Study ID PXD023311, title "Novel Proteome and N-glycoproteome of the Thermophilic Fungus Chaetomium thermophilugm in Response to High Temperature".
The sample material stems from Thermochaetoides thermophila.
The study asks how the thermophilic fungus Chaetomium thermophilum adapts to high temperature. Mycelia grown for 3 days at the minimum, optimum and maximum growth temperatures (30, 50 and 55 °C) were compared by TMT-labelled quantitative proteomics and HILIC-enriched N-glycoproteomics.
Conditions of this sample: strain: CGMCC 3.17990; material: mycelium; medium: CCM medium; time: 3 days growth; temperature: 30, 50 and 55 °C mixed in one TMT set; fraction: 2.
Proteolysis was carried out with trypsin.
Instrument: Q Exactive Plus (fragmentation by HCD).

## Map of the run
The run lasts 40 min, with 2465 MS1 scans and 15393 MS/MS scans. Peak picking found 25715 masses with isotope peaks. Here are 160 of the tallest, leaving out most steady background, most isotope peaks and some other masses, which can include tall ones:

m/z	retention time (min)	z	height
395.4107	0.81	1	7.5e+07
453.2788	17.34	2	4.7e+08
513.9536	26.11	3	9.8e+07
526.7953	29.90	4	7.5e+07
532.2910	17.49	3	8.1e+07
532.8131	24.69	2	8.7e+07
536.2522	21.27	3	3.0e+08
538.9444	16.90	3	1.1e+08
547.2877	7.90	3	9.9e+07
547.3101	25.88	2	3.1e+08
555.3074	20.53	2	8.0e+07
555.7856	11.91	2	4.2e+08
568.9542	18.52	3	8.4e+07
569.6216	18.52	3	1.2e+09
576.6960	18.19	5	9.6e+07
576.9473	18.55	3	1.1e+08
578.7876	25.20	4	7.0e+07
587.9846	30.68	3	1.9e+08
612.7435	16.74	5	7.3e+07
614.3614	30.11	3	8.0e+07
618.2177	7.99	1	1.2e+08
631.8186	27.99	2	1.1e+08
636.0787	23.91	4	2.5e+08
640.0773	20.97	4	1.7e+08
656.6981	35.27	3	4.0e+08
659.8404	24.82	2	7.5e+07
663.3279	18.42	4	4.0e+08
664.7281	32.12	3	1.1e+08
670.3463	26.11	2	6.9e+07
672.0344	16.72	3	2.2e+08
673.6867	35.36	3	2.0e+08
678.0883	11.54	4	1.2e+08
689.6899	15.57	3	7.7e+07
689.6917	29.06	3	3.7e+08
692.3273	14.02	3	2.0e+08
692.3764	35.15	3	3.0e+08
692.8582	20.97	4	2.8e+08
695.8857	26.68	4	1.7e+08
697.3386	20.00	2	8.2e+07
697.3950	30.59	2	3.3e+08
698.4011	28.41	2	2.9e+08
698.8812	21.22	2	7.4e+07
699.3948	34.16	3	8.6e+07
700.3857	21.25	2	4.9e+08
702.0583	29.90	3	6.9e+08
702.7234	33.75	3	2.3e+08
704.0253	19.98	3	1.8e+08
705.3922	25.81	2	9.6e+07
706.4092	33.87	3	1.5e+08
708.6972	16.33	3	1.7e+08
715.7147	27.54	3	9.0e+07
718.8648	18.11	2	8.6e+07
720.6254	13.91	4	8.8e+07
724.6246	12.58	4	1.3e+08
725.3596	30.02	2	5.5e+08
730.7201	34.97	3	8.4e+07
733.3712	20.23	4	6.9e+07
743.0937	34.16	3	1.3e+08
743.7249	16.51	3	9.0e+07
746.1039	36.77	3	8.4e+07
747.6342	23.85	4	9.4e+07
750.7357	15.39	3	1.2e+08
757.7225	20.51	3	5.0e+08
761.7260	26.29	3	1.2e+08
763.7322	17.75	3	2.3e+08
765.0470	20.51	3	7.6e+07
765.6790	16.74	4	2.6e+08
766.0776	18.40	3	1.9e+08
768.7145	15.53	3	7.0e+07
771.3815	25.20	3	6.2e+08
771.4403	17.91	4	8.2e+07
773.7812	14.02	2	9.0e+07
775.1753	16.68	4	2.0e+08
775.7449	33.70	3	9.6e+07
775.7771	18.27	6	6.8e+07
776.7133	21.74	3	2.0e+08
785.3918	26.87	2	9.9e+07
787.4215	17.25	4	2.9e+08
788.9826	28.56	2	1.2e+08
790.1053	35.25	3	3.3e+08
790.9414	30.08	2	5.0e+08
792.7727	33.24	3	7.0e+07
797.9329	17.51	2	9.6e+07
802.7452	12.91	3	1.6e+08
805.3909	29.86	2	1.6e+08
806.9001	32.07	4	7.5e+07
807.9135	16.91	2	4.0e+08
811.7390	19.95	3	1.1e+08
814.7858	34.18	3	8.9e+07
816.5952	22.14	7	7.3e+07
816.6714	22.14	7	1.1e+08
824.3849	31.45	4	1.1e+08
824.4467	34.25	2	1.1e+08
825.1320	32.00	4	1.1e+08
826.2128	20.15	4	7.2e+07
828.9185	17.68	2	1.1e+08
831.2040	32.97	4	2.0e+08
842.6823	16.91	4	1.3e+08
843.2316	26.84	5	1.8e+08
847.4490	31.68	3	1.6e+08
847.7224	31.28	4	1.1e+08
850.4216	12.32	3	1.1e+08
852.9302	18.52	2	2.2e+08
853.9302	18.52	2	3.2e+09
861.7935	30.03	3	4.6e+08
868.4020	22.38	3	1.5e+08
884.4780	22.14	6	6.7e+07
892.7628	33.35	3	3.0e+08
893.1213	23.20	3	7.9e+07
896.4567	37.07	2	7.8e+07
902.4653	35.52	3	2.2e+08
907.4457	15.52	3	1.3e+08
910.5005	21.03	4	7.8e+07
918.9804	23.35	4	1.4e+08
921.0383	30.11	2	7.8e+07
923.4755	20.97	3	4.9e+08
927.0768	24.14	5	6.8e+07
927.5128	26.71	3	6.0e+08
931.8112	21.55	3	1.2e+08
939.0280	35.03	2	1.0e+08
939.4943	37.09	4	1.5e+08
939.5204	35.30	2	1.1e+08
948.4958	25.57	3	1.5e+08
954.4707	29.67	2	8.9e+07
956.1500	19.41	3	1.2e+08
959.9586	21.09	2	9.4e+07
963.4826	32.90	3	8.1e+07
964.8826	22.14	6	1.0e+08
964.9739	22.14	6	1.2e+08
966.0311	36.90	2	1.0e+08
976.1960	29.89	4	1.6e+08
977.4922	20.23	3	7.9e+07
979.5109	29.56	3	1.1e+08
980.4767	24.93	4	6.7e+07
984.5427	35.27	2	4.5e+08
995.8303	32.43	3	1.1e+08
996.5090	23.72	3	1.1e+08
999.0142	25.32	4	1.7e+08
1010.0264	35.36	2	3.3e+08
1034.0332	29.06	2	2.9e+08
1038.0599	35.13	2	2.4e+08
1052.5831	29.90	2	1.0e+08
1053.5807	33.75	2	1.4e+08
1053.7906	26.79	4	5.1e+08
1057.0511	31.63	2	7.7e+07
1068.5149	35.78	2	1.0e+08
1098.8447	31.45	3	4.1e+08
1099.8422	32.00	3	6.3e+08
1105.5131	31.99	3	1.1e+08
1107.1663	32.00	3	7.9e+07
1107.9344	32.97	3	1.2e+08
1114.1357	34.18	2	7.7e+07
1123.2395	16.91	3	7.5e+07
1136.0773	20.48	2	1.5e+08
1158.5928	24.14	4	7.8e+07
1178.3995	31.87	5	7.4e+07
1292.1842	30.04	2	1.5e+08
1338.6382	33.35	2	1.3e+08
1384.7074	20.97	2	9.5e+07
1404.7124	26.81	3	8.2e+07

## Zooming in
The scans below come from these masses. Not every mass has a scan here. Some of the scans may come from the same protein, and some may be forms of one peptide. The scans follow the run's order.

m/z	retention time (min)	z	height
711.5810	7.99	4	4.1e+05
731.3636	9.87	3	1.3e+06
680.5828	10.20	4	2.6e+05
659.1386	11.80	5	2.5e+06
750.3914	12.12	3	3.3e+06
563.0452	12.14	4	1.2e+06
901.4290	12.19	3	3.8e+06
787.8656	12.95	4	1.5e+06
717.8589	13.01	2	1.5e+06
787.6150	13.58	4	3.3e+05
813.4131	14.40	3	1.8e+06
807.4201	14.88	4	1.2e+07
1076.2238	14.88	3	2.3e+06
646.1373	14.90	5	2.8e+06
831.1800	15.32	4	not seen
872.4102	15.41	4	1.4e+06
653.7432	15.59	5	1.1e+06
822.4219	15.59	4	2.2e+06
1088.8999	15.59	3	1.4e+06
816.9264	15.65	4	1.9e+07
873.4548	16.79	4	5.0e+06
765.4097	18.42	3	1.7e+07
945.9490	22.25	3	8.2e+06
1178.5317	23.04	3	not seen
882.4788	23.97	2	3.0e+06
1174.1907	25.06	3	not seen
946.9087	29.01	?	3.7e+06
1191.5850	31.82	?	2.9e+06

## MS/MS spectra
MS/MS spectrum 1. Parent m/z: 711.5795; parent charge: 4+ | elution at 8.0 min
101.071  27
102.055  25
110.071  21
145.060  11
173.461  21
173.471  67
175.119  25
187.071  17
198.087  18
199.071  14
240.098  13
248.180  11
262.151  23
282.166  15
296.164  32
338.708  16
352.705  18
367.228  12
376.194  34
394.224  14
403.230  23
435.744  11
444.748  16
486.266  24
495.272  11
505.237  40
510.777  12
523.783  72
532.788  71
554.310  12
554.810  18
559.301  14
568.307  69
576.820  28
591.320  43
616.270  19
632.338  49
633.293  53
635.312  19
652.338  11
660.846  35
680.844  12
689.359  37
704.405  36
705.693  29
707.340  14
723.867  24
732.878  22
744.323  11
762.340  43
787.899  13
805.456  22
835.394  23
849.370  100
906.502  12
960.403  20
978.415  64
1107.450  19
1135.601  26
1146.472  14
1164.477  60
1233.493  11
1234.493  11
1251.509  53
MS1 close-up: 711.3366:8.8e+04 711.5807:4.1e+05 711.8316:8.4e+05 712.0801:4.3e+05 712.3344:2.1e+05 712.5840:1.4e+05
Interpretation: (+229.16)-HSHITTTGAQGGSQSGEESEQENSR
Conf.: confident
From: Nuclear rim protein 1 (CTHT_0030390, G0S3R9, Chaetomium thermophilum)
Peaks accounted for:
849.37,y7
523.78,b8-18^2+
532.79,b8^2+
568.31,b9^2+
978.42,y8
1164.48,y10
1251.51,y11
633.29,y5
632.34,b10^2+
591.32,b3
762.34,y6
505.24,y4
689.36,b12^2+
704.41,b4
660.85,b11^2+
376.19,y3
296.16,b3^2+
101.07,imm(Q)
1135.60,b9
175.12,y1
102.06,imm(E)
723.87,b13-18^2+
403.23,b5^2+
262.15,y2
732.88,b13^2+
805.46,b5
110.07,imm(H)
960.40,y8-18
1107.45,y9
616.27,y5-17
352.71,b4^2+
187.07,internal GE
444.75,b6-18^2+
394.22,b5-18^2+
1146.47,y10-18
559.30,b9-18^2+
787.90,b14-18^2+
680.84,b12-17^2+
906.50,b6
367.23,b1
1234.49,y11-17
744.32,y6-18
145.06,internal GS
495.27,b7-18^2+
652.34,b11-17^2+
1233.49,y11-18

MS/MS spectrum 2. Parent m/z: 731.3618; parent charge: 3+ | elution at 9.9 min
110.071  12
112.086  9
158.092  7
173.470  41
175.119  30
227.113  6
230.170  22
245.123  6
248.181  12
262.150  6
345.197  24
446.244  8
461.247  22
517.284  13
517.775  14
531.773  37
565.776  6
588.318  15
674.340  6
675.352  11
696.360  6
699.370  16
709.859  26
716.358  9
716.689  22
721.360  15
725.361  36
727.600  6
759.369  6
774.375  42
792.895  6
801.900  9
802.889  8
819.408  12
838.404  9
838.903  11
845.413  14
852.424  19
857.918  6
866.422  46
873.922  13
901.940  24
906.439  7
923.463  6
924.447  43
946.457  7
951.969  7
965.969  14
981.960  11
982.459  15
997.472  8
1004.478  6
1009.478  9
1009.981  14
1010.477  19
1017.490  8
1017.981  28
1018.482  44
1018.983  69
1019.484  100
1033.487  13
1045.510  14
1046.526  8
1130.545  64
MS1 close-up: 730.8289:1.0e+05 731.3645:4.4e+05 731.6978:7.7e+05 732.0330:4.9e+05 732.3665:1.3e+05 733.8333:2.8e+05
Interpretation: (+229.16)-DTAASGSSRPSTAPSEAQSR
Conf.: confident
From: Orc1-like AAA ATPase domain-containing protein (CTHT_0017480, G0S2J8, Chaetomium thermophilum)
Peaks accounted for:
1130.55,y11
866.42,b16^2+
924.45,y19^2+
774.38,y7
531.77,b9^2+
725.36,p-18^3+
175.12,y1
709.86,b13^2+
345.20,b1
901.94,b17^2+
230.17,cleaved tag
461.25,y4
1010.48,b19^2+ M+2
588.32,b4
965.97,b18^2+
845.41,y8
1009.98,b19^2+ M+1
1045.51,b9-17
1033.49,y10
873.92,y18^2+
517.28,b3
819.41,b7
838.90,y17^2+ M+1
675.35,b5
838.40,y17^2+
1009.48,b19^2+
801.90,b15^2+
112.09,imm(R-17)
802.89,y16^2+
446.24,b2
946.46,y9
906.44,b8
158.09,y1-17
245.12,y2-17
759.37,y15^2+
565.78,y11^2+
262.15,y2
674.34,b12^2+
792.90,b15-18^2+

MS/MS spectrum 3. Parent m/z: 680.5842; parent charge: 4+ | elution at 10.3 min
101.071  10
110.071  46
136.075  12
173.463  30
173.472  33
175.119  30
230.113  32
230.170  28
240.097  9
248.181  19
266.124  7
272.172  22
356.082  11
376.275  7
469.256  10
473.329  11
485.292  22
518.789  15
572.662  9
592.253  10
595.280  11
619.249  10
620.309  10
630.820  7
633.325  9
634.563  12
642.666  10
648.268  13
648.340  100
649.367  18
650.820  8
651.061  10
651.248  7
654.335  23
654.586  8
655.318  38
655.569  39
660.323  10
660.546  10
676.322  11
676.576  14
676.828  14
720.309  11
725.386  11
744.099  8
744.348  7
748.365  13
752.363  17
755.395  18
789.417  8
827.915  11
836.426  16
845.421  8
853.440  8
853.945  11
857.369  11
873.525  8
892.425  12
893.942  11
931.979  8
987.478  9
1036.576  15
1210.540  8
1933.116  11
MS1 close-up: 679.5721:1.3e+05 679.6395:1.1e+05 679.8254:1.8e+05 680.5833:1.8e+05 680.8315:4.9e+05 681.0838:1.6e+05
Interpretation: (+229.16)-TDSSQSTESK(+229.16)PQQHQMGNDR
Conf.: probable
From: Uncharacterized protein (CTHT_0060330, G0SF03, Chaetomium thermophilum)
Peaks accounted for:
110.07,imm(H)
175.12,y1
230.17,cleaved tag
755.40,b10^2+
676.83,p-17^4+ M+2
676.58,p-17^4+ M+1
748.37,b5
857.37,y7
827.92,y12^2+
676.32,p-17^4+
720.31,y6
592.25,y5
620.31,b4
101.07,imm(Q)
931.98,b13^2+
1210.54,y10

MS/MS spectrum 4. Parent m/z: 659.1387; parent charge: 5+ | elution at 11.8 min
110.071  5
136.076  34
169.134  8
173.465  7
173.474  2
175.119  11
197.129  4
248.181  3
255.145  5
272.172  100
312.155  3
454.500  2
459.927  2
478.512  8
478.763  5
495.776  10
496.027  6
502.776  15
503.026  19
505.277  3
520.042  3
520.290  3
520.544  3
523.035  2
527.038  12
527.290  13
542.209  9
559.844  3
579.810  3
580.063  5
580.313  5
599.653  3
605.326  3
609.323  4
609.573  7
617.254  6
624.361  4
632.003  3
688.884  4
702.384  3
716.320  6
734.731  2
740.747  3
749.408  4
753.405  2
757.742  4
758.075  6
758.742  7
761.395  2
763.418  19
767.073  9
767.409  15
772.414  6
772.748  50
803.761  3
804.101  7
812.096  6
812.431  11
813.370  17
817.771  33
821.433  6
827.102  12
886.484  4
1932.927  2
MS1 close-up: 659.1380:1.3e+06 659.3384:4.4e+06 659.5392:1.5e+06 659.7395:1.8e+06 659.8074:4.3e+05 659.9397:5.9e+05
Interpretation: (+229.16)-RRPRPPEEEHGSRPPPPNYPVDDDPR
Conf.: confident
From: Zn(2)-C6 fungal-type domain-containing protein (CTHT_0011610, G0S0X8, Chaetomium thermophilum)
Peaks accounted for:
272.17,y2
772.75,b18^3+
136.08,imm(Y)
813.37,y7
827.10,b19^3+
175.12,y1
542.21,internal PVDDD
169.13,internal PV-28
716.32,y6
617.25,y5
110.07,imm(H)
255.15,y2-17
688.88,b9^2+
197.13,internal PV
624.36,b8^2+
559.84,b7^2+
605.33,b13^3+
702.38,b16^3+
312.16,internal PVD
505.28,b10^3+
734.73,b17^3+

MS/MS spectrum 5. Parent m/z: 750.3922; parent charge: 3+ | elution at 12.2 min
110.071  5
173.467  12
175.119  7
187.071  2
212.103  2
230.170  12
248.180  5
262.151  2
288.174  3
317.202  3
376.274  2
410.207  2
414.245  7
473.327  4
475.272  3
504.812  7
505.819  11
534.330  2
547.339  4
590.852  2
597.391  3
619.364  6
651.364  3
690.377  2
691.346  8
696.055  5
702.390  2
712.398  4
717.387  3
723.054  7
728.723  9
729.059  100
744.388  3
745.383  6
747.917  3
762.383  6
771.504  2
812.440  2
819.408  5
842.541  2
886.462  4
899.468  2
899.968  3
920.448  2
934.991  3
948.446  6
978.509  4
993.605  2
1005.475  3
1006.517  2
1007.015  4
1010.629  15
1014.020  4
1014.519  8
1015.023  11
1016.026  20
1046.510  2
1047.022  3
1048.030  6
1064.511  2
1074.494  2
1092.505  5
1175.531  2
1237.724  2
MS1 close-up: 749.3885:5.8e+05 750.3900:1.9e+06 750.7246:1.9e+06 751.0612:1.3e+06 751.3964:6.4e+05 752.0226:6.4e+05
Interpretation: (+229.16)-SASSEAGEGSM(+15.99)PAAK(+229.16)PAAR
Conf.: confident
From: ARF GTPase activator-like protein (CTHT_0038820, G0S3T9, Chaetomium thermophilum)
Peaks accounted for:
729.06,p-64^3+
1010.63,y8
230.17,cleaved tag
505.82,y8^2+
691.35,b5
175.12,y1
414.25,y4
762.38,b6
948.45,b8
619.36,y11-64^2+
819.41,b7
1092.51,b10
597.39,internal PAAK(+229.16)
1005.48,b9
317.20,b1
651.36,y11^2+
475.27,b3
1064.51,a10
1175.53,b11-64
920.45,a8
842.54,y6
993.61,y8-17
771.50,y5
1074.49,b10-18
1237.72,y11-64

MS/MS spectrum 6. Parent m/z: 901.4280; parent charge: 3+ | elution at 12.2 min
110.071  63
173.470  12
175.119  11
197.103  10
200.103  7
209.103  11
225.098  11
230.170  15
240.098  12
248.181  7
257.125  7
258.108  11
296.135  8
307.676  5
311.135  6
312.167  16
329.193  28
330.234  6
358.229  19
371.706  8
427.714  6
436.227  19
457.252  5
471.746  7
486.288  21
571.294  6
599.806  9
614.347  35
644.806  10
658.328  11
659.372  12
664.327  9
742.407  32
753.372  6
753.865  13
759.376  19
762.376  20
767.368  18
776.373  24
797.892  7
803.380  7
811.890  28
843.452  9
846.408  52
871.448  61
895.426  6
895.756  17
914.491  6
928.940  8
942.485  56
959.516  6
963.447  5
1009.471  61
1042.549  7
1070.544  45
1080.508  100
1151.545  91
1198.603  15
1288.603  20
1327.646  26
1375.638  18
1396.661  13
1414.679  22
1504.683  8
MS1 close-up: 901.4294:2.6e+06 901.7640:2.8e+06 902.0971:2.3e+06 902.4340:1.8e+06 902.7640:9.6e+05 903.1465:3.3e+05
Interpretation: (+229.16)-QQQQEAQQESHAAYSTSNQPGR
Conf.: confident
From: PSP1 C-terminal domain-containing protein (CTHT_0002170, G0RZ95, Chaetomium thermophilum)
Peaks accounted for:
1080.51,y10
1151.55,y11
110.07,imm(H)
871.45,b5
1009.47,y9
942.49,b6
846.41,y8
1070.54,b7
614.35,b3
742.41,b4
811.89,b12^2+
329.19,y3
1327.65,b9
776.37,b11^2+
1414.68,b10
486.29,b2
1288.60,y12
759.38,y7
358.23,b1
1375.64,y13
767.37,b11-18^2+
895.76,p-17^3+
312.17,y3-17
1198.60,b8
230.17,cleaved tag
1396.66,b10-18
240.10,internal QE-18
225.10,internal SH
209.10,internal HA
658.33,y6
175.12,y1
258.11,internal QE
197.10,internal SH-28
644.81,y12^2+
843.45,a5
1504.68,y14
296.14,internal SHA
928.94,b14^2+
200.10,internal AQ
257.13,internal QQ
803.38,b12-17^2+
1042.55,a7
571.29,y5
330.23,a1
895.43,p-18^3+
914.49,a6
963.45,b15-18^2+
457.25,y4

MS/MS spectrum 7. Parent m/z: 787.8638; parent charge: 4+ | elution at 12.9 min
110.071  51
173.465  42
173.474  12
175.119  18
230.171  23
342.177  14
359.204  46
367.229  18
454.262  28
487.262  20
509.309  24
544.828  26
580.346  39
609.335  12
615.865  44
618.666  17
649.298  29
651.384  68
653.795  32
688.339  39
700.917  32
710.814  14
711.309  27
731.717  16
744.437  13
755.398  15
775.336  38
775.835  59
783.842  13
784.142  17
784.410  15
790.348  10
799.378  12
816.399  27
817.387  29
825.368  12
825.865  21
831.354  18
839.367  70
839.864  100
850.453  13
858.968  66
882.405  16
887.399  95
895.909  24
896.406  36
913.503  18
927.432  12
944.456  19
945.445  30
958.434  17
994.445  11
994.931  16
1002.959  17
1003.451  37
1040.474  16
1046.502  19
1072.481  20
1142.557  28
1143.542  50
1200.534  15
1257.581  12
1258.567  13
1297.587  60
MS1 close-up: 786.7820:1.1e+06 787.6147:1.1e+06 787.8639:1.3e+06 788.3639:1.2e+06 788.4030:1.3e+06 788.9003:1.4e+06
Interpretation: (+229.16)-HSPC(+57.02)SQNHEN(+0.98)EQLVDPTQQSNQPSR at M+1
Conf.: possible
Close rivals: (+229.16)-HSPC(+57.02)SQNHENEQLVDPTQQ(+0.98)SNQPSR at M+1 [unlikely]; (+229.16)-HSPC(+57.02)SQNHEN(+0.98)EQLVDPTQ(+0.98)QSNQPSR [unlikely]
From: Major facilitator superfamily (MFS) profile domain-containing protein (CTHT_0011830, G0S0Z9, Chaetomium thermophilum), if the peptide is right
Fragments explained for the first candidate:
839.86,b12^2+
887.40,b13-18^2+
775.84,b11^2+
110.07,imm(H)
359.20,y3
688.34,y6
1003.45,b15^2+
896.41,b13^2+
653.80,b9^2+
454.26,b2
1142.56,y10
816.40,y7
711.31,b10^2+
230.17,cleaved tag
487.26,y4
944.46,y8
831.35,b12-17^2+
367.23,b1
175.12,y1
994.93,b15-17^2+
1040.47,b7
342.18,y3-17
799.38,y7-17
927.43,y8-17
1257.58,y11
994.45,b15-18^2+

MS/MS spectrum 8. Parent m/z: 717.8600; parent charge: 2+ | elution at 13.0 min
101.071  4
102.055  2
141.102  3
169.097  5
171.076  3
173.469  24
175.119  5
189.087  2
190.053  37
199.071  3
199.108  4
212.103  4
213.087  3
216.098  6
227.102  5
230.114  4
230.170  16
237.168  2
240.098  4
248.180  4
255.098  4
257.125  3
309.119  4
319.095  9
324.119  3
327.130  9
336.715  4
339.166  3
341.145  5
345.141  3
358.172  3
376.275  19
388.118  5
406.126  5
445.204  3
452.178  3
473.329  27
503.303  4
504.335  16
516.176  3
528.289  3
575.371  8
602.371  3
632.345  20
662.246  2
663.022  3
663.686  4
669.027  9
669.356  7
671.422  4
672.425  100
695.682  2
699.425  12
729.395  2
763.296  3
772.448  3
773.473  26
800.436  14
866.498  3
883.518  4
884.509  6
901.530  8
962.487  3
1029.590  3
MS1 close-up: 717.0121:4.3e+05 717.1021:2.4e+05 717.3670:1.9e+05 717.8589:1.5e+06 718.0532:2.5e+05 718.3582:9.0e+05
Interpretation: (+42.01)-M(+15.99)ESQQTPAQK(+229.16)
Conf.: confident
From: Proteophosphoglycan 5 (CTHT_0023600, G0S502, Chaetomium thermophilum)
Peaks accounted for:
672.43,y4
190.05,b1
773.47,y5
376.28,y1
504.34,y2
230.17,cleaved tag
319.10,b2
327.13,internal ESQ-18
901.53,y6
575.37,y3
216.10,internal SQ
884.51,y6-17
406.13,b3
388.12,b3-18
169.10,internal PA
255.10,b2-64
230.11,internal QT
199.11,internal TP
101.07,imm(Q)
883.52,y6-18
212.10,internal QT-18
141.10,internal PA-28
345.14,internal ESQ
358.17,internal QQT
257.13,internal QQ
1029.59,y7
445.20,internal SQQT
763.30,b6
516.18,b4-18
662.25,b5
102.06,imm(E)

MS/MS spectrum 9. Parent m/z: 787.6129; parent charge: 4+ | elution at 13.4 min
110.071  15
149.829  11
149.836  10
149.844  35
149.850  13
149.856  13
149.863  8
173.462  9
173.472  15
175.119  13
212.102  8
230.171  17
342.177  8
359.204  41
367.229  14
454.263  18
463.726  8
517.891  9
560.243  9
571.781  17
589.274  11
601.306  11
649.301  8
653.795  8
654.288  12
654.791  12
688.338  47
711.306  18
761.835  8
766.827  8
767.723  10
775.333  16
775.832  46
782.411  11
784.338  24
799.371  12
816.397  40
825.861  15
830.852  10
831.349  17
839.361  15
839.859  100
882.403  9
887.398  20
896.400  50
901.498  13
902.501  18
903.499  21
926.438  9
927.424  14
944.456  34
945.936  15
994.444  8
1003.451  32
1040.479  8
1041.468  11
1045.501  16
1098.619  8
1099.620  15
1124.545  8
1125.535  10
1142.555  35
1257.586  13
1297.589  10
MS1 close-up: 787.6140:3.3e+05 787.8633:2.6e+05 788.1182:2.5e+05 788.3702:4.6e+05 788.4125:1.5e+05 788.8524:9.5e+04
Interpretation: (+229.16)-HSPC(+57.02)SQNHEN(+0.98)EQLVDPTQQSNQPSR
Conf.: probable
From: Major facilitator superfamily (MFS) profile domain-containing protein (CTHT_0011830, G0S0Z9, Chaetomium thermophilum)
Peaks accounted for:
839.86,b12^2+
896.40,b13^2+
688.34,y6
775.83,b11^2+
359.20,y3
816.40,y7
1142.56,y10
944.46,y8
1003.45,b15^2+
887.40,b13-18^2+
454.26,b2
711.31,b10^2+
571.78,y10^2+
831.35,b12-17^2+
230.17,cleaved tag
1045.50,y9
945.94,b14^2+
110.07,imm(H)
927.42,y8-17
367.23,b1
175.12,y1
1257.59,y11
799.37,y7-17
601.31,y5
589.27,b8^2+
1125.54,y10-17
830.85,b12-18^2+
926.44,b6
560.24,b12^3+
1040.48,b7
342.18,y3-17
1124.55,y10-18
653.80,b9^2+
766.83,b11-18^2+
463.73,b6^2+
994.44,b15-18^2+

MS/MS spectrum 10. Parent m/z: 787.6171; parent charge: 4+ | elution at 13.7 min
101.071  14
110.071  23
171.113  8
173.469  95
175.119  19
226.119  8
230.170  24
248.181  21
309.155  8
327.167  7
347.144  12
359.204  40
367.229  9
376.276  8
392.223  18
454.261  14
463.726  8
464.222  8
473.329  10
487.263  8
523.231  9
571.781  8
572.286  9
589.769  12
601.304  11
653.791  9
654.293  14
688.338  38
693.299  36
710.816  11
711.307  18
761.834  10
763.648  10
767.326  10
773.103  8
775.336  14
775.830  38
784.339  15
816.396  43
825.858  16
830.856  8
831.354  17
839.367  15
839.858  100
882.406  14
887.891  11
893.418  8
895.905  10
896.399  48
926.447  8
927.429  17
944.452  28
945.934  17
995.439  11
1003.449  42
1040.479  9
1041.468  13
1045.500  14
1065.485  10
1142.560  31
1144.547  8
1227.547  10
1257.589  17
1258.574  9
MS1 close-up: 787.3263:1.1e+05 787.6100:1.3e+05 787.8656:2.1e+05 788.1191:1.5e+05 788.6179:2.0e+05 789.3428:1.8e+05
Same precursor as scan 9 and at about the same time. A modification may sit on another residue here, which would move the fragments between the two sites. Shared peaks include scan 9's y5, y6, y7, y8, y9, y10, y10^2+ and y11.
Interpretation: (+229.16)-HSPC(+57.02)SQN(+0.98)HENEQLVDPTQQSNQPSR
Conf.: likely
Close rivals: (+229.16)-HSPC(+57.02)SQ(+0.98)NHENEQLVDPTQQSNQPSR [unlikely]; (+229.16)-HSPC(+57.02)SQNHEN(+0.98)EQLVDPTQQSNQPSR [unlikely]
Same sequence; the site is what is uncertain.
From: Major facilitator superfamily (MFS) profile domain-containing protein (CTHT_0011830, G0S0Z9, Chaetomium thermophilum)
Fragments explained for the first candidate:
839.86,b12^2+
896.40,b13^2+
816.40,y7
1003.45,b15^2+
359.20,y3
775.83,b11^2+
688.34,y6
1142.56,y10
944.45,y8
230.17,cleaved tag
110.07,imm(H)
175.12,y1
711.31,b10^2+
927.43,y8-17
1257.59,y11
831.35,b12-17^2+
945.93,b14^2+
454.26,b2
654.29,b9^2+
101.07,imm(Q)
1045.50,y9
1041.47,b7
589.77,b8^2+
601.30,y5
887.89,b13-17^2+
572.29,y10^2+ M+1
367.23,b1
464.22,y8-17^2+
226.12,internal QP
571.78,y10^2+
487.26,y4
309.16,internal PTQ-18
463.73,b6^2+
830.86,b12-18^2+
327.17,internal PTQ

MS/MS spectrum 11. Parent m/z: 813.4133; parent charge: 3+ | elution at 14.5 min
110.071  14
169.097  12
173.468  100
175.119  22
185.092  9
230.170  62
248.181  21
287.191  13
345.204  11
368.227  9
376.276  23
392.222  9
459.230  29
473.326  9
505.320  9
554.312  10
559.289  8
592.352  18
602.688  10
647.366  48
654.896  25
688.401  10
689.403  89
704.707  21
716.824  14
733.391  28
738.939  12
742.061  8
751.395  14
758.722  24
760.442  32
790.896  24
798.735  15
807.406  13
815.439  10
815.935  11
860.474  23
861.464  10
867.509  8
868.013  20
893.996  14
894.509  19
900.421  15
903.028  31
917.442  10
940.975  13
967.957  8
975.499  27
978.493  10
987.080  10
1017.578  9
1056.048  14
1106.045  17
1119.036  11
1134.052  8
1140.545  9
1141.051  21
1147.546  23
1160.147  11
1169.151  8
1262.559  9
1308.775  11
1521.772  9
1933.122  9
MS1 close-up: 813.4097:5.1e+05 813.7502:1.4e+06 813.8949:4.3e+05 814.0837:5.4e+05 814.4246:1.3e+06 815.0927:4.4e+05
Interpretation: (+229.16)-AEESRDPSSSTTTTATTTPLR
Conf.: probable
From: Actin-related protein (CTHT_0007280, G0RYN1, Chaetomium thermophilum)
Peaks accounted for:
230.17,cleaved tag
459.23,b6^2+
860.47,y8
175.12,y1
900.42,b6-17
807.41,p-18^3+
688.40,y6
917.44,b6
1521.77,y15
368.23,y3-17
559.29,b3
967.96,b17-18^2+

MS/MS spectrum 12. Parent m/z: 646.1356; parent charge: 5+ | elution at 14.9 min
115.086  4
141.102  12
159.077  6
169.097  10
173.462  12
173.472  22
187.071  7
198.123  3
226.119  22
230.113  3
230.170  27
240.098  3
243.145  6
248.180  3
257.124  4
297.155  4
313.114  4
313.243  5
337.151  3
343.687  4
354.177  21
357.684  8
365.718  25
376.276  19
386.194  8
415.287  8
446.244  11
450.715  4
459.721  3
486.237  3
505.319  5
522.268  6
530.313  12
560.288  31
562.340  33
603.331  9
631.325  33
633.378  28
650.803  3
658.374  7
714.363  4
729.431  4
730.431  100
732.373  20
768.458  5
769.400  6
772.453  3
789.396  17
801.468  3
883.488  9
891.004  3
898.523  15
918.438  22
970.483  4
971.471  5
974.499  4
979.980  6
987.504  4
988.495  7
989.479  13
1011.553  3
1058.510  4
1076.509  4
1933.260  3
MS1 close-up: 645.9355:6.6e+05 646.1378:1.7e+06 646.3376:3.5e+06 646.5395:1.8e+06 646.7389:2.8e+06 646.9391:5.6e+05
Interpretation: (+229.16)-SENATGEASNQQDGK(+229.16)PQQPAPAGEK(+229.16)
Conf.: confident
From: non-specific serine/threonine protein kinase (CTHT_0031400, G0S4L2, Chaetomium thermophilum)
Peaks accounted for:
730.43,y5
631.33,b4
562.34,y3
560.29,b3
633.38,y4
230.17,cleaved tag
365.72,y5^2+
918.44,b7
226.12,internal PQ
354.18,internal PQQ
732.37,b5
376.28,y1
789.40,b6
898.52,y7
989.48,b8
141.10,internal PA-28
530.31,internal DGK(+229.16)
446.24,b2
169.10,internal PA
603.33,a4
415.29,internal GK(+229.16)
988.50,b15^2+
187.07,internal GE
658.37,internal QDGK(+229.16)
979.98,b15-17^2+
159.08,internal TG
522.27,internal PQQPA
505.32,y2
971.47,b8-18
257.12,internal QQ
1076.51,b9
714.36,b5-18
297.16,internal QPA
801.47,y6
198.12,internal PQ-28
230.11,internal ATG
891.00,y13^2+

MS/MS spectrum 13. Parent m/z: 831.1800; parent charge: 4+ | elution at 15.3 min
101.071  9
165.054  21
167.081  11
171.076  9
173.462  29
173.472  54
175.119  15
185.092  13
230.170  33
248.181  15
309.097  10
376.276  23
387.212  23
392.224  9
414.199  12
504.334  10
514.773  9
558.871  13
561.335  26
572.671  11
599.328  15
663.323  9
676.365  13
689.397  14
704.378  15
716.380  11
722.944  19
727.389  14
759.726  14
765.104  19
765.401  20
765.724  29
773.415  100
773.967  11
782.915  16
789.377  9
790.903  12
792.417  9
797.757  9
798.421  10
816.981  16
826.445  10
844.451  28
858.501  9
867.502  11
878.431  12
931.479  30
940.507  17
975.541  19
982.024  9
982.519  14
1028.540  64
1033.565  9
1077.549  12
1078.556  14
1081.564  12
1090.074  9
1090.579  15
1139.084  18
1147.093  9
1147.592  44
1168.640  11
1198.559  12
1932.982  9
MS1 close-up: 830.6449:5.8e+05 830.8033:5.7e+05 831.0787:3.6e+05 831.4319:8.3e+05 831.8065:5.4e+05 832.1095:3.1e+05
Interpretation: (+229.16)-K(+229.16)K(+229.16)D(+57.02)EAQTSTSENDDPSAPDTITAR
Conf.: likely
Close rivals: (+229.16)-K(+229.16)K(+229.16)DE(+57.02)AQTSTSENDDPSAPDTITAR [unlikely]
Same sequence; the site is what is uncertain.
From: Metallo-beta-lactamase domain-containing protein (CTHT_0035210, G0S6Q4, Chaetomium thermophilum), if the peptide is right
Fragments explained for the first candidate:
773.42,y7
1028.54,y10
1147.59,b14^2+
230.17,cleaved tag
931.48,y9
844.45,y8
561.34,y5
387.21,y7^2+
765.40,b14^3+
722.94,b6^2+
975.54,b11^2+
1139.08,b14-17^2+
816.98,b8^2+
1090.58,b13^2+ M+1
175.12,y1
676.37,y6
185.09,internal PS
558.87,b3^2+
1081.56,b13-17^2+
167.08,internal PS-18
867.50,b9^2+
826.45,y8-18
101.07,imm(Q)
514.77,y10^2+
1090.07,b13^2+
797.76,b15^3+
858.50,b9-18^2+

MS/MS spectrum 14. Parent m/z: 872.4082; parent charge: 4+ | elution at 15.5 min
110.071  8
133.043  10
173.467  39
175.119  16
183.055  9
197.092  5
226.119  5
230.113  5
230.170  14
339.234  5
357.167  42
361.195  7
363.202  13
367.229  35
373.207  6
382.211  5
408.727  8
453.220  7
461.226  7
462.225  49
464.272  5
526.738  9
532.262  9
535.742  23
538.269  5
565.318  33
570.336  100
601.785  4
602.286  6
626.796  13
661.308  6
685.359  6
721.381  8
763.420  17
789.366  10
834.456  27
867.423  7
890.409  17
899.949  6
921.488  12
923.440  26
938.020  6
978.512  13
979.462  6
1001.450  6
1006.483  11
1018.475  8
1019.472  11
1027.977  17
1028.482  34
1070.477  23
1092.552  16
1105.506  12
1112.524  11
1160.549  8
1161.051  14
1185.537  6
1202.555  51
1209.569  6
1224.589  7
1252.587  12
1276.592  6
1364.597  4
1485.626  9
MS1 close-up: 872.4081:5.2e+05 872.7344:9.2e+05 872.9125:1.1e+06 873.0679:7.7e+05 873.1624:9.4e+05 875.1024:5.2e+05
Interpretation: (+229.16)-HPQESDM(+15.99)PPPAPPSSATHTYNQADDPGIQR
Conf.: probable
From: non-specific serine/threonine protein kinase (CTHT_0041130, G0SA62, Chaetomium thermophilum)
Peaks accounted for:
570.34,y5
462.23,b6^2+
367.23,b1
1028.48,y19^2+ M+1
923.44,b6
535.74,b7^2+
1070.48,b7
1027.98,y19^2+
175.12,y1
230.17,cleaved tag
1161.05,y22^2+ M+1
363.20,internal PPPA
1019.47,y19-17^2+
1006.48,b7-64
526.74,b7-18^2+
721.38,b4
1160.55,y22^2+
110.07,imm(H)
453.22,b6-18^2+
361.20,b4^2+
685.36,y6
979.46,y18^2+
1276.59,y11
339.23,a1

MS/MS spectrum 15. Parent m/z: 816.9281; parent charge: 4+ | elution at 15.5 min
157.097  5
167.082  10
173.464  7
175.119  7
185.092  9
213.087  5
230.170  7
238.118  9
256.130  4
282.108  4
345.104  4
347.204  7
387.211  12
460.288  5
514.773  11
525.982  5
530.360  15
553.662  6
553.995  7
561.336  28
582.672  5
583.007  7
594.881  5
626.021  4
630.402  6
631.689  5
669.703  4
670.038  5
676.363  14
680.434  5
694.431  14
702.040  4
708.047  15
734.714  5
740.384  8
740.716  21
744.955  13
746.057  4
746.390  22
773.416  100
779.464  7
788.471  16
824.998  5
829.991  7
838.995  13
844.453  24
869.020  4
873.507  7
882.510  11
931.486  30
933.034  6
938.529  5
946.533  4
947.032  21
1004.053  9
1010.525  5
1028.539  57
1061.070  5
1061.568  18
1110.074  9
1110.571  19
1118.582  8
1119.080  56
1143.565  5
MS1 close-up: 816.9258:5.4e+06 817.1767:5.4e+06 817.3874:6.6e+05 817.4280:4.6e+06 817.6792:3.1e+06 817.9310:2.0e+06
Interpretation: (+229.16)-K(+229.16)K(+229.16)DEAQTSTSENDDPSAPDTITAR
Conf.: confident
From: Metallo-beta-lactamase domain-containing protein (CTHT_0035210, G0S6Q4, Chaetomium thermophilum)
Peaks accounted for:
773.42,y7
1028.54,y10
1119.08,b14^2+
931.49,y9
561.34,y5
844.45,y8
746.39,b14^3+
947.03,b11^2+
1110.57,b14-17^2+
1061.57,b13^2+
788.47,b8^2+
530.36,b3^2+
708.05,b13^3+
676.36,y6
694.43,b6^2+
839.00,b9^2+
744.96,b7^2+
387.21,y7^2+
882.51,b10^2+
514.77,y10^2+
167.08,internal PS-18
1110.07,b14-18^2+
238.12,internal PSA-18
1004.05,b12^2+
185.09,internal PS
779.46,b8-18^2+
347.20,y3
175.12,y1
829.99,b9-18^2+
873.51,b10-18^2+
230.17,cleaved tag
630.40,b5^2+
670.04,b12^3+ M+1
594.88,b4^2+
1010.53,y10-18
213.09,internal DP
631.69,b11^3+
460.29,y4
1143.57,y11
157.10,internal PS-28
525.98,b8^3+
256.13,internal PSA
669.70,b12^3+
345.10,internal NDD

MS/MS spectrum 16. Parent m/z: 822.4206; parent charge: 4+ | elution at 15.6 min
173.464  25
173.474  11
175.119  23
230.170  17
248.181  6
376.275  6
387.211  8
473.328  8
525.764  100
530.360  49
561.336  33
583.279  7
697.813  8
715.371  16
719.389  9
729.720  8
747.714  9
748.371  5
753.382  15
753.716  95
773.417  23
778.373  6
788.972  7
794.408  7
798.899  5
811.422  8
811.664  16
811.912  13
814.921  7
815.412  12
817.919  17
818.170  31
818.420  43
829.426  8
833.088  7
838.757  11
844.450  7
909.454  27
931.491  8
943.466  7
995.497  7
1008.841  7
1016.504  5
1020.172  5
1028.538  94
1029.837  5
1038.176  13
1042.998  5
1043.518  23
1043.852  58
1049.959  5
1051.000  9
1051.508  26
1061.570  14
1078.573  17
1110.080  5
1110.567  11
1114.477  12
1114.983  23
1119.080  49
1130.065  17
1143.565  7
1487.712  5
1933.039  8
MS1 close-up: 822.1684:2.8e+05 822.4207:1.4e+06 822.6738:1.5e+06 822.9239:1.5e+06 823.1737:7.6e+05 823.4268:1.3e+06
Interpretation: (+229.16)-K(+229.16)K(+229.16)DEAQTSTSENDDPSAPDTITAR plus a sodium ion in place of a proton (+21.982 Da), site not determined
Conf.: possible
From: Metallo-beta-lactamase domain-containing protein (CTHT_0035210, G0S6Q4, Chaetomium thermophilum), if the peptide is right
Peaks accounted for:
753.72,b14^3+
1028.54,y10
530.36,b3^2+
818.42,p-17^4+ M+1
561.34,y5
818.17,p-17^4+
909.45,b19^3+
773.42,y7
1114.98,y21^2+ M+1
175.12,y1
1130.07,b14^2+
817.92,p-18^4+
230.17,cleaved tag
1061.57,b13^2+
1038.18,b23^3+
1114.48,y21^2+
838.76,b17^3+
931.49,y9
697.81,y13^2+
387.21,y7^2+
844.45,y8
583.28,y11^2+
1049.96,y20^2+

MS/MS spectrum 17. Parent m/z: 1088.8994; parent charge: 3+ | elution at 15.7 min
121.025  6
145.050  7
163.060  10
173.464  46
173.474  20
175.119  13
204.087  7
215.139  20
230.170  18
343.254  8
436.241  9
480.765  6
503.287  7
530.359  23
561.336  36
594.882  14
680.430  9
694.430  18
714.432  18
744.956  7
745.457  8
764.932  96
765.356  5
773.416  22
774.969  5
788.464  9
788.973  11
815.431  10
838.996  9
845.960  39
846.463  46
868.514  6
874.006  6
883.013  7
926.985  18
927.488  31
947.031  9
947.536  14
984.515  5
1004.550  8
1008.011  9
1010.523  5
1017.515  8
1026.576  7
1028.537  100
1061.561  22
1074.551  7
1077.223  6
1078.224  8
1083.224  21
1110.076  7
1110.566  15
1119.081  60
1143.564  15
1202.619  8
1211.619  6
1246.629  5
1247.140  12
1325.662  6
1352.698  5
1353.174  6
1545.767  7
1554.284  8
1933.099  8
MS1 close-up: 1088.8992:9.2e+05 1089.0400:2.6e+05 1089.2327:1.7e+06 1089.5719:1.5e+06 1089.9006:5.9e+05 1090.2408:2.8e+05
Same neutral mass as scan 15, in a different charge state and at about the same time. The peaks in common include that scan's b11^2+, b13^2+, b14^2+, y1, y5, y7, y10 and y11.
Interpretation: (+229.16)-K(+229.16)K(+229.16)DEAQTSTSENDDPSAPDTITAR
Conf.: confident
From: Metallo-beta-lactamase domain-containing protein (CTHT_0035210, G0S6Q4, Chaetomium thermophilum)
Peaks accounted for:
1028.54,y10
1119.08,b14^2+
561.34,y5
530.36,b3^2+
773.42,y7
1061.56,b13^2+
1083.22,p-17^3+
215.14,internal TI
694.43,b6^2+
230.17,cleaved tag
1143.56,y11
1110.57,b14-17^2+
947.54,b11^2+ M+1
594.88,b4^2+
175.12,y1
788.97,b8^2+ M+1
839.00,b9^2+
947.03,b11^2+
788.46,b8^2+
1202.62,b16-17^2+
745.46,b7^2+ M+1
1110.08,b14-18^2+
744.96,b7^2+
1010.52,y10-18

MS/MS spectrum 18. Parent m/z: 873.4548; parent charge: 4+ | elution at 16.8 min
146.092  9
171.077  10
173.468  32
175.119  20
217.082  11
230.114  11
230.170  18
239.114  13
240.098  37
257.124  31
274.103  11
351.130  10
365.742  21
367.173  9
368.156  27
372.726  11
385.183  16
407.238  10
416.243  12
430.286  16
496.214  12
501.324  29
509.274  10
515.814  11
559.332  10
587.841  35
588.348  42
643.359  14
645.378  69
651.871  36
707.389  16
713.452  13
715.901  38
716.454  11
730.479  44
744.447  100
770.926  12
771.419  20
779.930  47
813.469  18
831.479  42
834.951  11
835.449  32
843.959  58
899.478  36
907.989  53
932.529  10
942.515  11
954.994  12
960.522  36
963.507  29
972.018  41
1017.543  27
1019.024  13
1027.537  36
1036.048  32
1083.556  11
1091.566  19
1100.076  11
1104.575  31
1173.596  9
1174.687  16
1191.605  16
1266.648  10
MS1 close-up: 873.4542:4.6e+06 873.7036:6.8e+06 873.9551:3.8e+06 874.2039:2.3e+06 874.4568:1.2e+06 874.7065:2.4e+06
Interpretation: (+229.16)-SIASGVSEGSSTQQQQQQQQGSGSGVPTK(+229.16)R
Conf.: confident
From: Uncharacterized protein (CTHT_0040450, G0S9Z6, Chaetomium thermophilum)
Peaks accounted for:
744.45,b6
645.38,b5
843.96,y14^2+
907.99,y15^2+
779.93,y13^2+
730.48,y4
588.35,y10^2+ M+1
831.48,b7
972.02,y16^2+
715.90,y12^2+
651.87,y11^2+
960.52,b8
899.48,y15-17^2+
1027.54,y17-17^2+
587.84,y10^2+
1036.05,y17^2+
835.45,y14-17^2+
257.12,internal QQ
1104.58,b10
963.51,y16-17^2+
501.32,b3
1017.54,b9
365.74,y4^2+
175.12,y1
771.42,y13-17^2+
1091.57,y18-17^2+
813.47,b7-18
230.17,cleaved tag
430.29,b2
1191.61,b11
385.18,internal QQQ
707.39,y12-17^2+
643.36,y11-17^2+
713.45,y4-17
770.93,y13-18^2+
515.81,y8^2+
274.10,internal SEG
1100.08,y18^2+
230.11,internal TQ
942.52,b8-18
217.08,internal SE
834.95,y14-18^2+
716.45,a6
932.53,a8
559.33,y9^2+
1173.60,b11-18

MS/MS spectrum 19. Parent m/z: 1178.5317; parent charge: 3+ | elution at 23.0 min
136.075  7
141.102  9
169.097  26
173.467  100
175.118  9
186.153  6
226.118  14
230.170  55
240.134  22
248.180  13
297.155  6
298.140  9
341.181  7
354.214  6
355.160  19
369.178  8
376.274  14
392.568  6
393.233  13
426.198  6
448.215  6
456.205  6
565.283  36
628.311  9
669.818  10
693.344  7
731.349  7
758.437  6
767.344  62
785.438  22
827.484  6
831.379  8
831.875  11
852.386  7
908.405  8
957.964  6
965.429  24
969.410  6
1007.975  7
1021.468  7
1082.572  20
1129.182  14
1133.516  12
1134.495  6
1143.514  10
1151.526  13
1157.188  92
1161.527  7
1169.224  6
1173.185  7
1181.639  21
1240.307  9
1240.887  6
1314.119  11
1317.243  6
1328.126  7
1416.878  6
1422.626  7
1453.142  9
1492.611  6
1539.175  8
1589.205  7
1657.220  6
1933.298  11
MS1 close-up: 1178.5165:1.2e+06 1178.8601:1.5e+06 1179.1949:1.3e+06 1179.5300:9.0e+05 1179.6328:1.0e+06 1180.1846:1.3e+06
Interpretation: (+229.16)-YGDQYENRYDQPGNIYGGETYEM(+15.99)NQAGR
Conf.: probable
From: MARVEL domain-containing protein (CTHT_0065350, G0SG78, Chaetomium thermophilum)
Peaks accounted for:
1157.19,p-64^3+
767.34,b10^2+
230.17,cleaved tag
565.28,b3
965.43,b14^2+
393.23,b1
1151.53,b18-18^2+
831.88,b11^2+ M+1
175.12,y1
628.31,b8^2+
831.38,b11^2+
908.41,b13^2+
693.34,b4
1021.47,y9-64
136.08,imm(Y)

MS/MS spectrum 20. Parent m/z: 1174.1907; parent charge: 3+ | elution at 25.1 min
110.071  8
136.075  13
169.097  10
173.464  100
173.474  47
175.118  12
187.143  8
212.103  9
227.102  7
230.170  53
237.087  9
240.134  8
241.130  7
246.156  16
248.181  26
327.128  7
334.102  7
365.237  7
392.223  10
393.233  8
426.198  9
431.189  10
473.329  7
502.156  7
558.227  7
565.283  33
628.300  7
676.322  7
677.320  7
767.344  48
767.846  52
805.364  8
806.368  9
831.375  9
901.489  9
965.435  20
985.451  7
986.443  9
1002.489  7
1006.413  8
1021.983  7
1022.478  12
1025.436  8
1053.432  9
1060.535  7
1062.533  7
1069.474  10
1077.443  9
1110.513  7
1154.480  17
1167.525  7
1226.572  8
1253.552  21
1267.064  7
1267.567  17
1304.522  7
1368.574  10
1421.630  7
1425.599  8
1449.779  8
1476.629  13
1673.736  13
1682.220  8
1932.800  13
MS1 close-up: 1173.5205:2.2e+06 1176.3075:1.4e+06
Interpretation: (+229.16)-YGDQYENRYDQPGNIYGGETYEMNQAGR at M+3
Conf.: probable
From: MARVEL domain-containing protein (CTHT_0065350, G0SG78, Chaetomium thermophilum)
Peaks accounted for:
230.17,cleaved tag
767.85,b10^2+ M+1
767.34,b10^2+
565.28,b3
965.44,b14^2+
1267.57,y22^2+ M+1
136.08,imm(Y)
175.12,y1
1022.48,b15^2+ M+1
1069.47,y9
806.37,y7 M+1
831.38,b11^2+
393.23,b1
805.36,y7
1021.98,b15^2+
1267.06,y22^2+
365.24,a1
1421.63,b22^2+
1167.53,p-17^3+
628.30,b8^2+
985.45,b6
677.32,y6 M+1
676.32,y6

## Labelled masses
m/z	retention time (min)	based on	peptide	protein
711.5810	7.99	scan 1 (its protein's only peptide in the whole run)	(+229.16)-HSHITTTGAQGGSQSGEESEQENSR	Nuclear rim protein 1 (G0S3R9) (rests on one peptide)
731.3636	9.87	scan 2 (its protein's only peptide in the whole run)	(+229.16)-DTAASGSSRPSTAPSEAQSR	Orc1-like AAA ATPase domain-containing protein (G0S2J8) (rests on one peptide)
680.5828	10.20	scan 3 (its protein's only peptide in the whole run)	(+229.16)-TDSSQSTESK(+229.16)PQQHQMGNDR	Uncharacterized protein (G0SF03) (rests on one peptide)
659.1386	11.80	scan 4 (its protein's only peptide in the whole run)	(+229.16)-RRPRPPEEEHGSRPPPPNYPVDDDPR	Zn(2)-C6 fungal-type domain-containing protein (G0S0X8) (rests on one peptide)
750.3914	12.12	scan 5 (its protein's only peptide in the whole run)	(+229.16)-SASSEAGEGSM(+15.99)PAAK(+229.16)PAAR	ARF GTPase activator-like protein (G0S3T9) (rests on one peptide)
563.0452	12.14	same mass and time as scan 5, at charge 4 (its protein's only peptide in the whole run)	(+229.16)-SASSEAGEGSM(+15.99)PAAK(+229.16)PAAR	ARF GTPase activator-like protein (G0S3T9) (rests on one peptide)
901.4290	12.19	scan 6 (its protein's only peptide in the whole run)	(+229.16)-QQQQEAQQESHAAYSTSNQPGR	PSP1 C-terminal domain-containing protein (G0RZ95) (rests on one peptide)
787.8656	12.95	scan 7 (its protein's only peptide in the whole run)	(+229.16)-HSPC(+57.02)SQNHEN(+0.98)EQLVDPTQQSNQPSR at M+1 (uncertain)	Major facilitator superfamily (MFS) profile domain-containing protein (G0S0Z9), if the peptide is right (rests on one peptide)
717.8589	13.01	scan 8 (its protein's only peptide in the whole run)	(+42.01)-M(+15.99)ESQQTPAQK(+229.16)	Proteophosphoglycan 5 (G0S502) (rests on one peptide)
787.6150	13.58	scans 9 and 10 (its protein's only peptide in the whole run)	(+229.16)-HSPC(+57.02)SQNHEN(+0.98)EQLVDPTQQSNQPSR	Major facilitator superfamily (MFS) profile domain-containing protein (G0S0Z9) (rests on one peptide)
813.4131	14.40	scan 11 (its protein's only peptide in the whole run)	(+229.16)-AEESRDPSSSTTTTATTTPLR	Actin-related protein (G0RYN1) (rests on one peptide)
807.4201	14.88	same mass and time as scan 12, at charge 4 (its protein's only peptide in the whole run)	(+229.16)-SENATGEASNQQDGK(+229.16)PQQPAPAGEK(+229.16)	non-specific serine/threonine protein kinase (G0S4L2) (rests on one peptide)
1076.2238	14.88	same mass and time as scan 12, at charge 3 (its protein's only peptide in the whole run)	(+229.16)-SENATGEASNQQDGK(+229.16)PQQPAPAGEK(+229.16)	non-specific serine/threonine protein kinase (G0S4L2) (rests on one peptide)
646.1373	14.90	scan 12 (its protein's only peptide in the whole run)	(+229.16)-SENATGEASNQQDGK(+229.16)PQQPAPAGEK(+229.16)	non-specific serine/threonine protein kinase (G0S4L2) (rests on one peptide)
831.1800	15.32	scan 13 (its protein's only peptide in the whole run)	(+229.16)-K(+229.16)K(+229.16)D(+57.02)EAQTSTSENDDPSAPDTITAR (uncertain)	Metallo-beta-lactamase domain-containing protein (G0S6Q4), if the peptide is right (rests on one peptide)
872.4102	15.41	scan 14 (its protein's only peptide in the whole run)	(+229.16)-HPQESDM(+15.99)PPPAPPSSATHTYNQADDPGIQR	non-specific serine/threonine protein kinase (G0SA62) (rests on one peptide)
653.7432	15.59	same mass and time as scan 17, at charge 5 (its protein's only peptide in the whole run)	(+229.16)-K(+229.16)K(+229.16)DEAQTSTSENDDPSAPDTITAR	Metallo-beta-lactamase domain-containing protein (G0S6Q4) (rests on one peptide)
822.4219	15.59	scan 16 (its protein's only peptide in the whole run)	(+229.16)-K(+229.16)K(+229.16)DEAQTSTSENDDPSAPDTITAR with a sodium ion in place of a proton (+21.982 Da) (unlocalised) (only a guess)	Metallo-beta-lactamase domain-containing protein (G0S6Q4), if the peptide is right (rests on one peptide)
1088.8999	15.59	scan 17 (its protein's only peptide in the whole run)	(+229.16)-K(+229.16)K(+229.16)DEAQTSTSENDDPSAPDTITAR	Metallo-beta-lactamase domain-containing protein (G0S6Q4) (rests on one peptide)
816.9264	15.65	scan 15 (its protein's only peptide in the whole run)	(+229.16)-K(+229.16)K(+229.16)DEAQTSTSENDDPSAPDTITAR	Metallo-beta-lactamase domain-containing protein (G0S6Q4) (rests on one peptide)
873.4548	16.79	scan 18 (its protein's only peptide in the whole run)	(+229.16)-SIASGVSEGSSTQQQQQQQQGSGSGVPTK(+229.16)R	Uncharacterized protein (G0S9Z6) (rests on one peptide)
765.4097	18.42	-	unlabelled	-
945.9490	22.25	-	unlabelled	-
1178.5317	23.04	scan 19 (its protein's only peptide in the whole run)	(+229.16)-YGDQYENRYDQPGNIYGGETYEM(+15.99)NQAGR	MARVEL domain-containing protein (G0SG78) (rests on one peptide)
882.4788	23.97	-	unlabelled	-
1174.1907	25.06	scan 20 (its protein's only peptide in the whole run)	(+229.16)-YGDQYENRYDQPGNIYGGETYEMNQAGR at M+3	MARVEL domain-containing protein (G0SG78) (rests on one peptide)
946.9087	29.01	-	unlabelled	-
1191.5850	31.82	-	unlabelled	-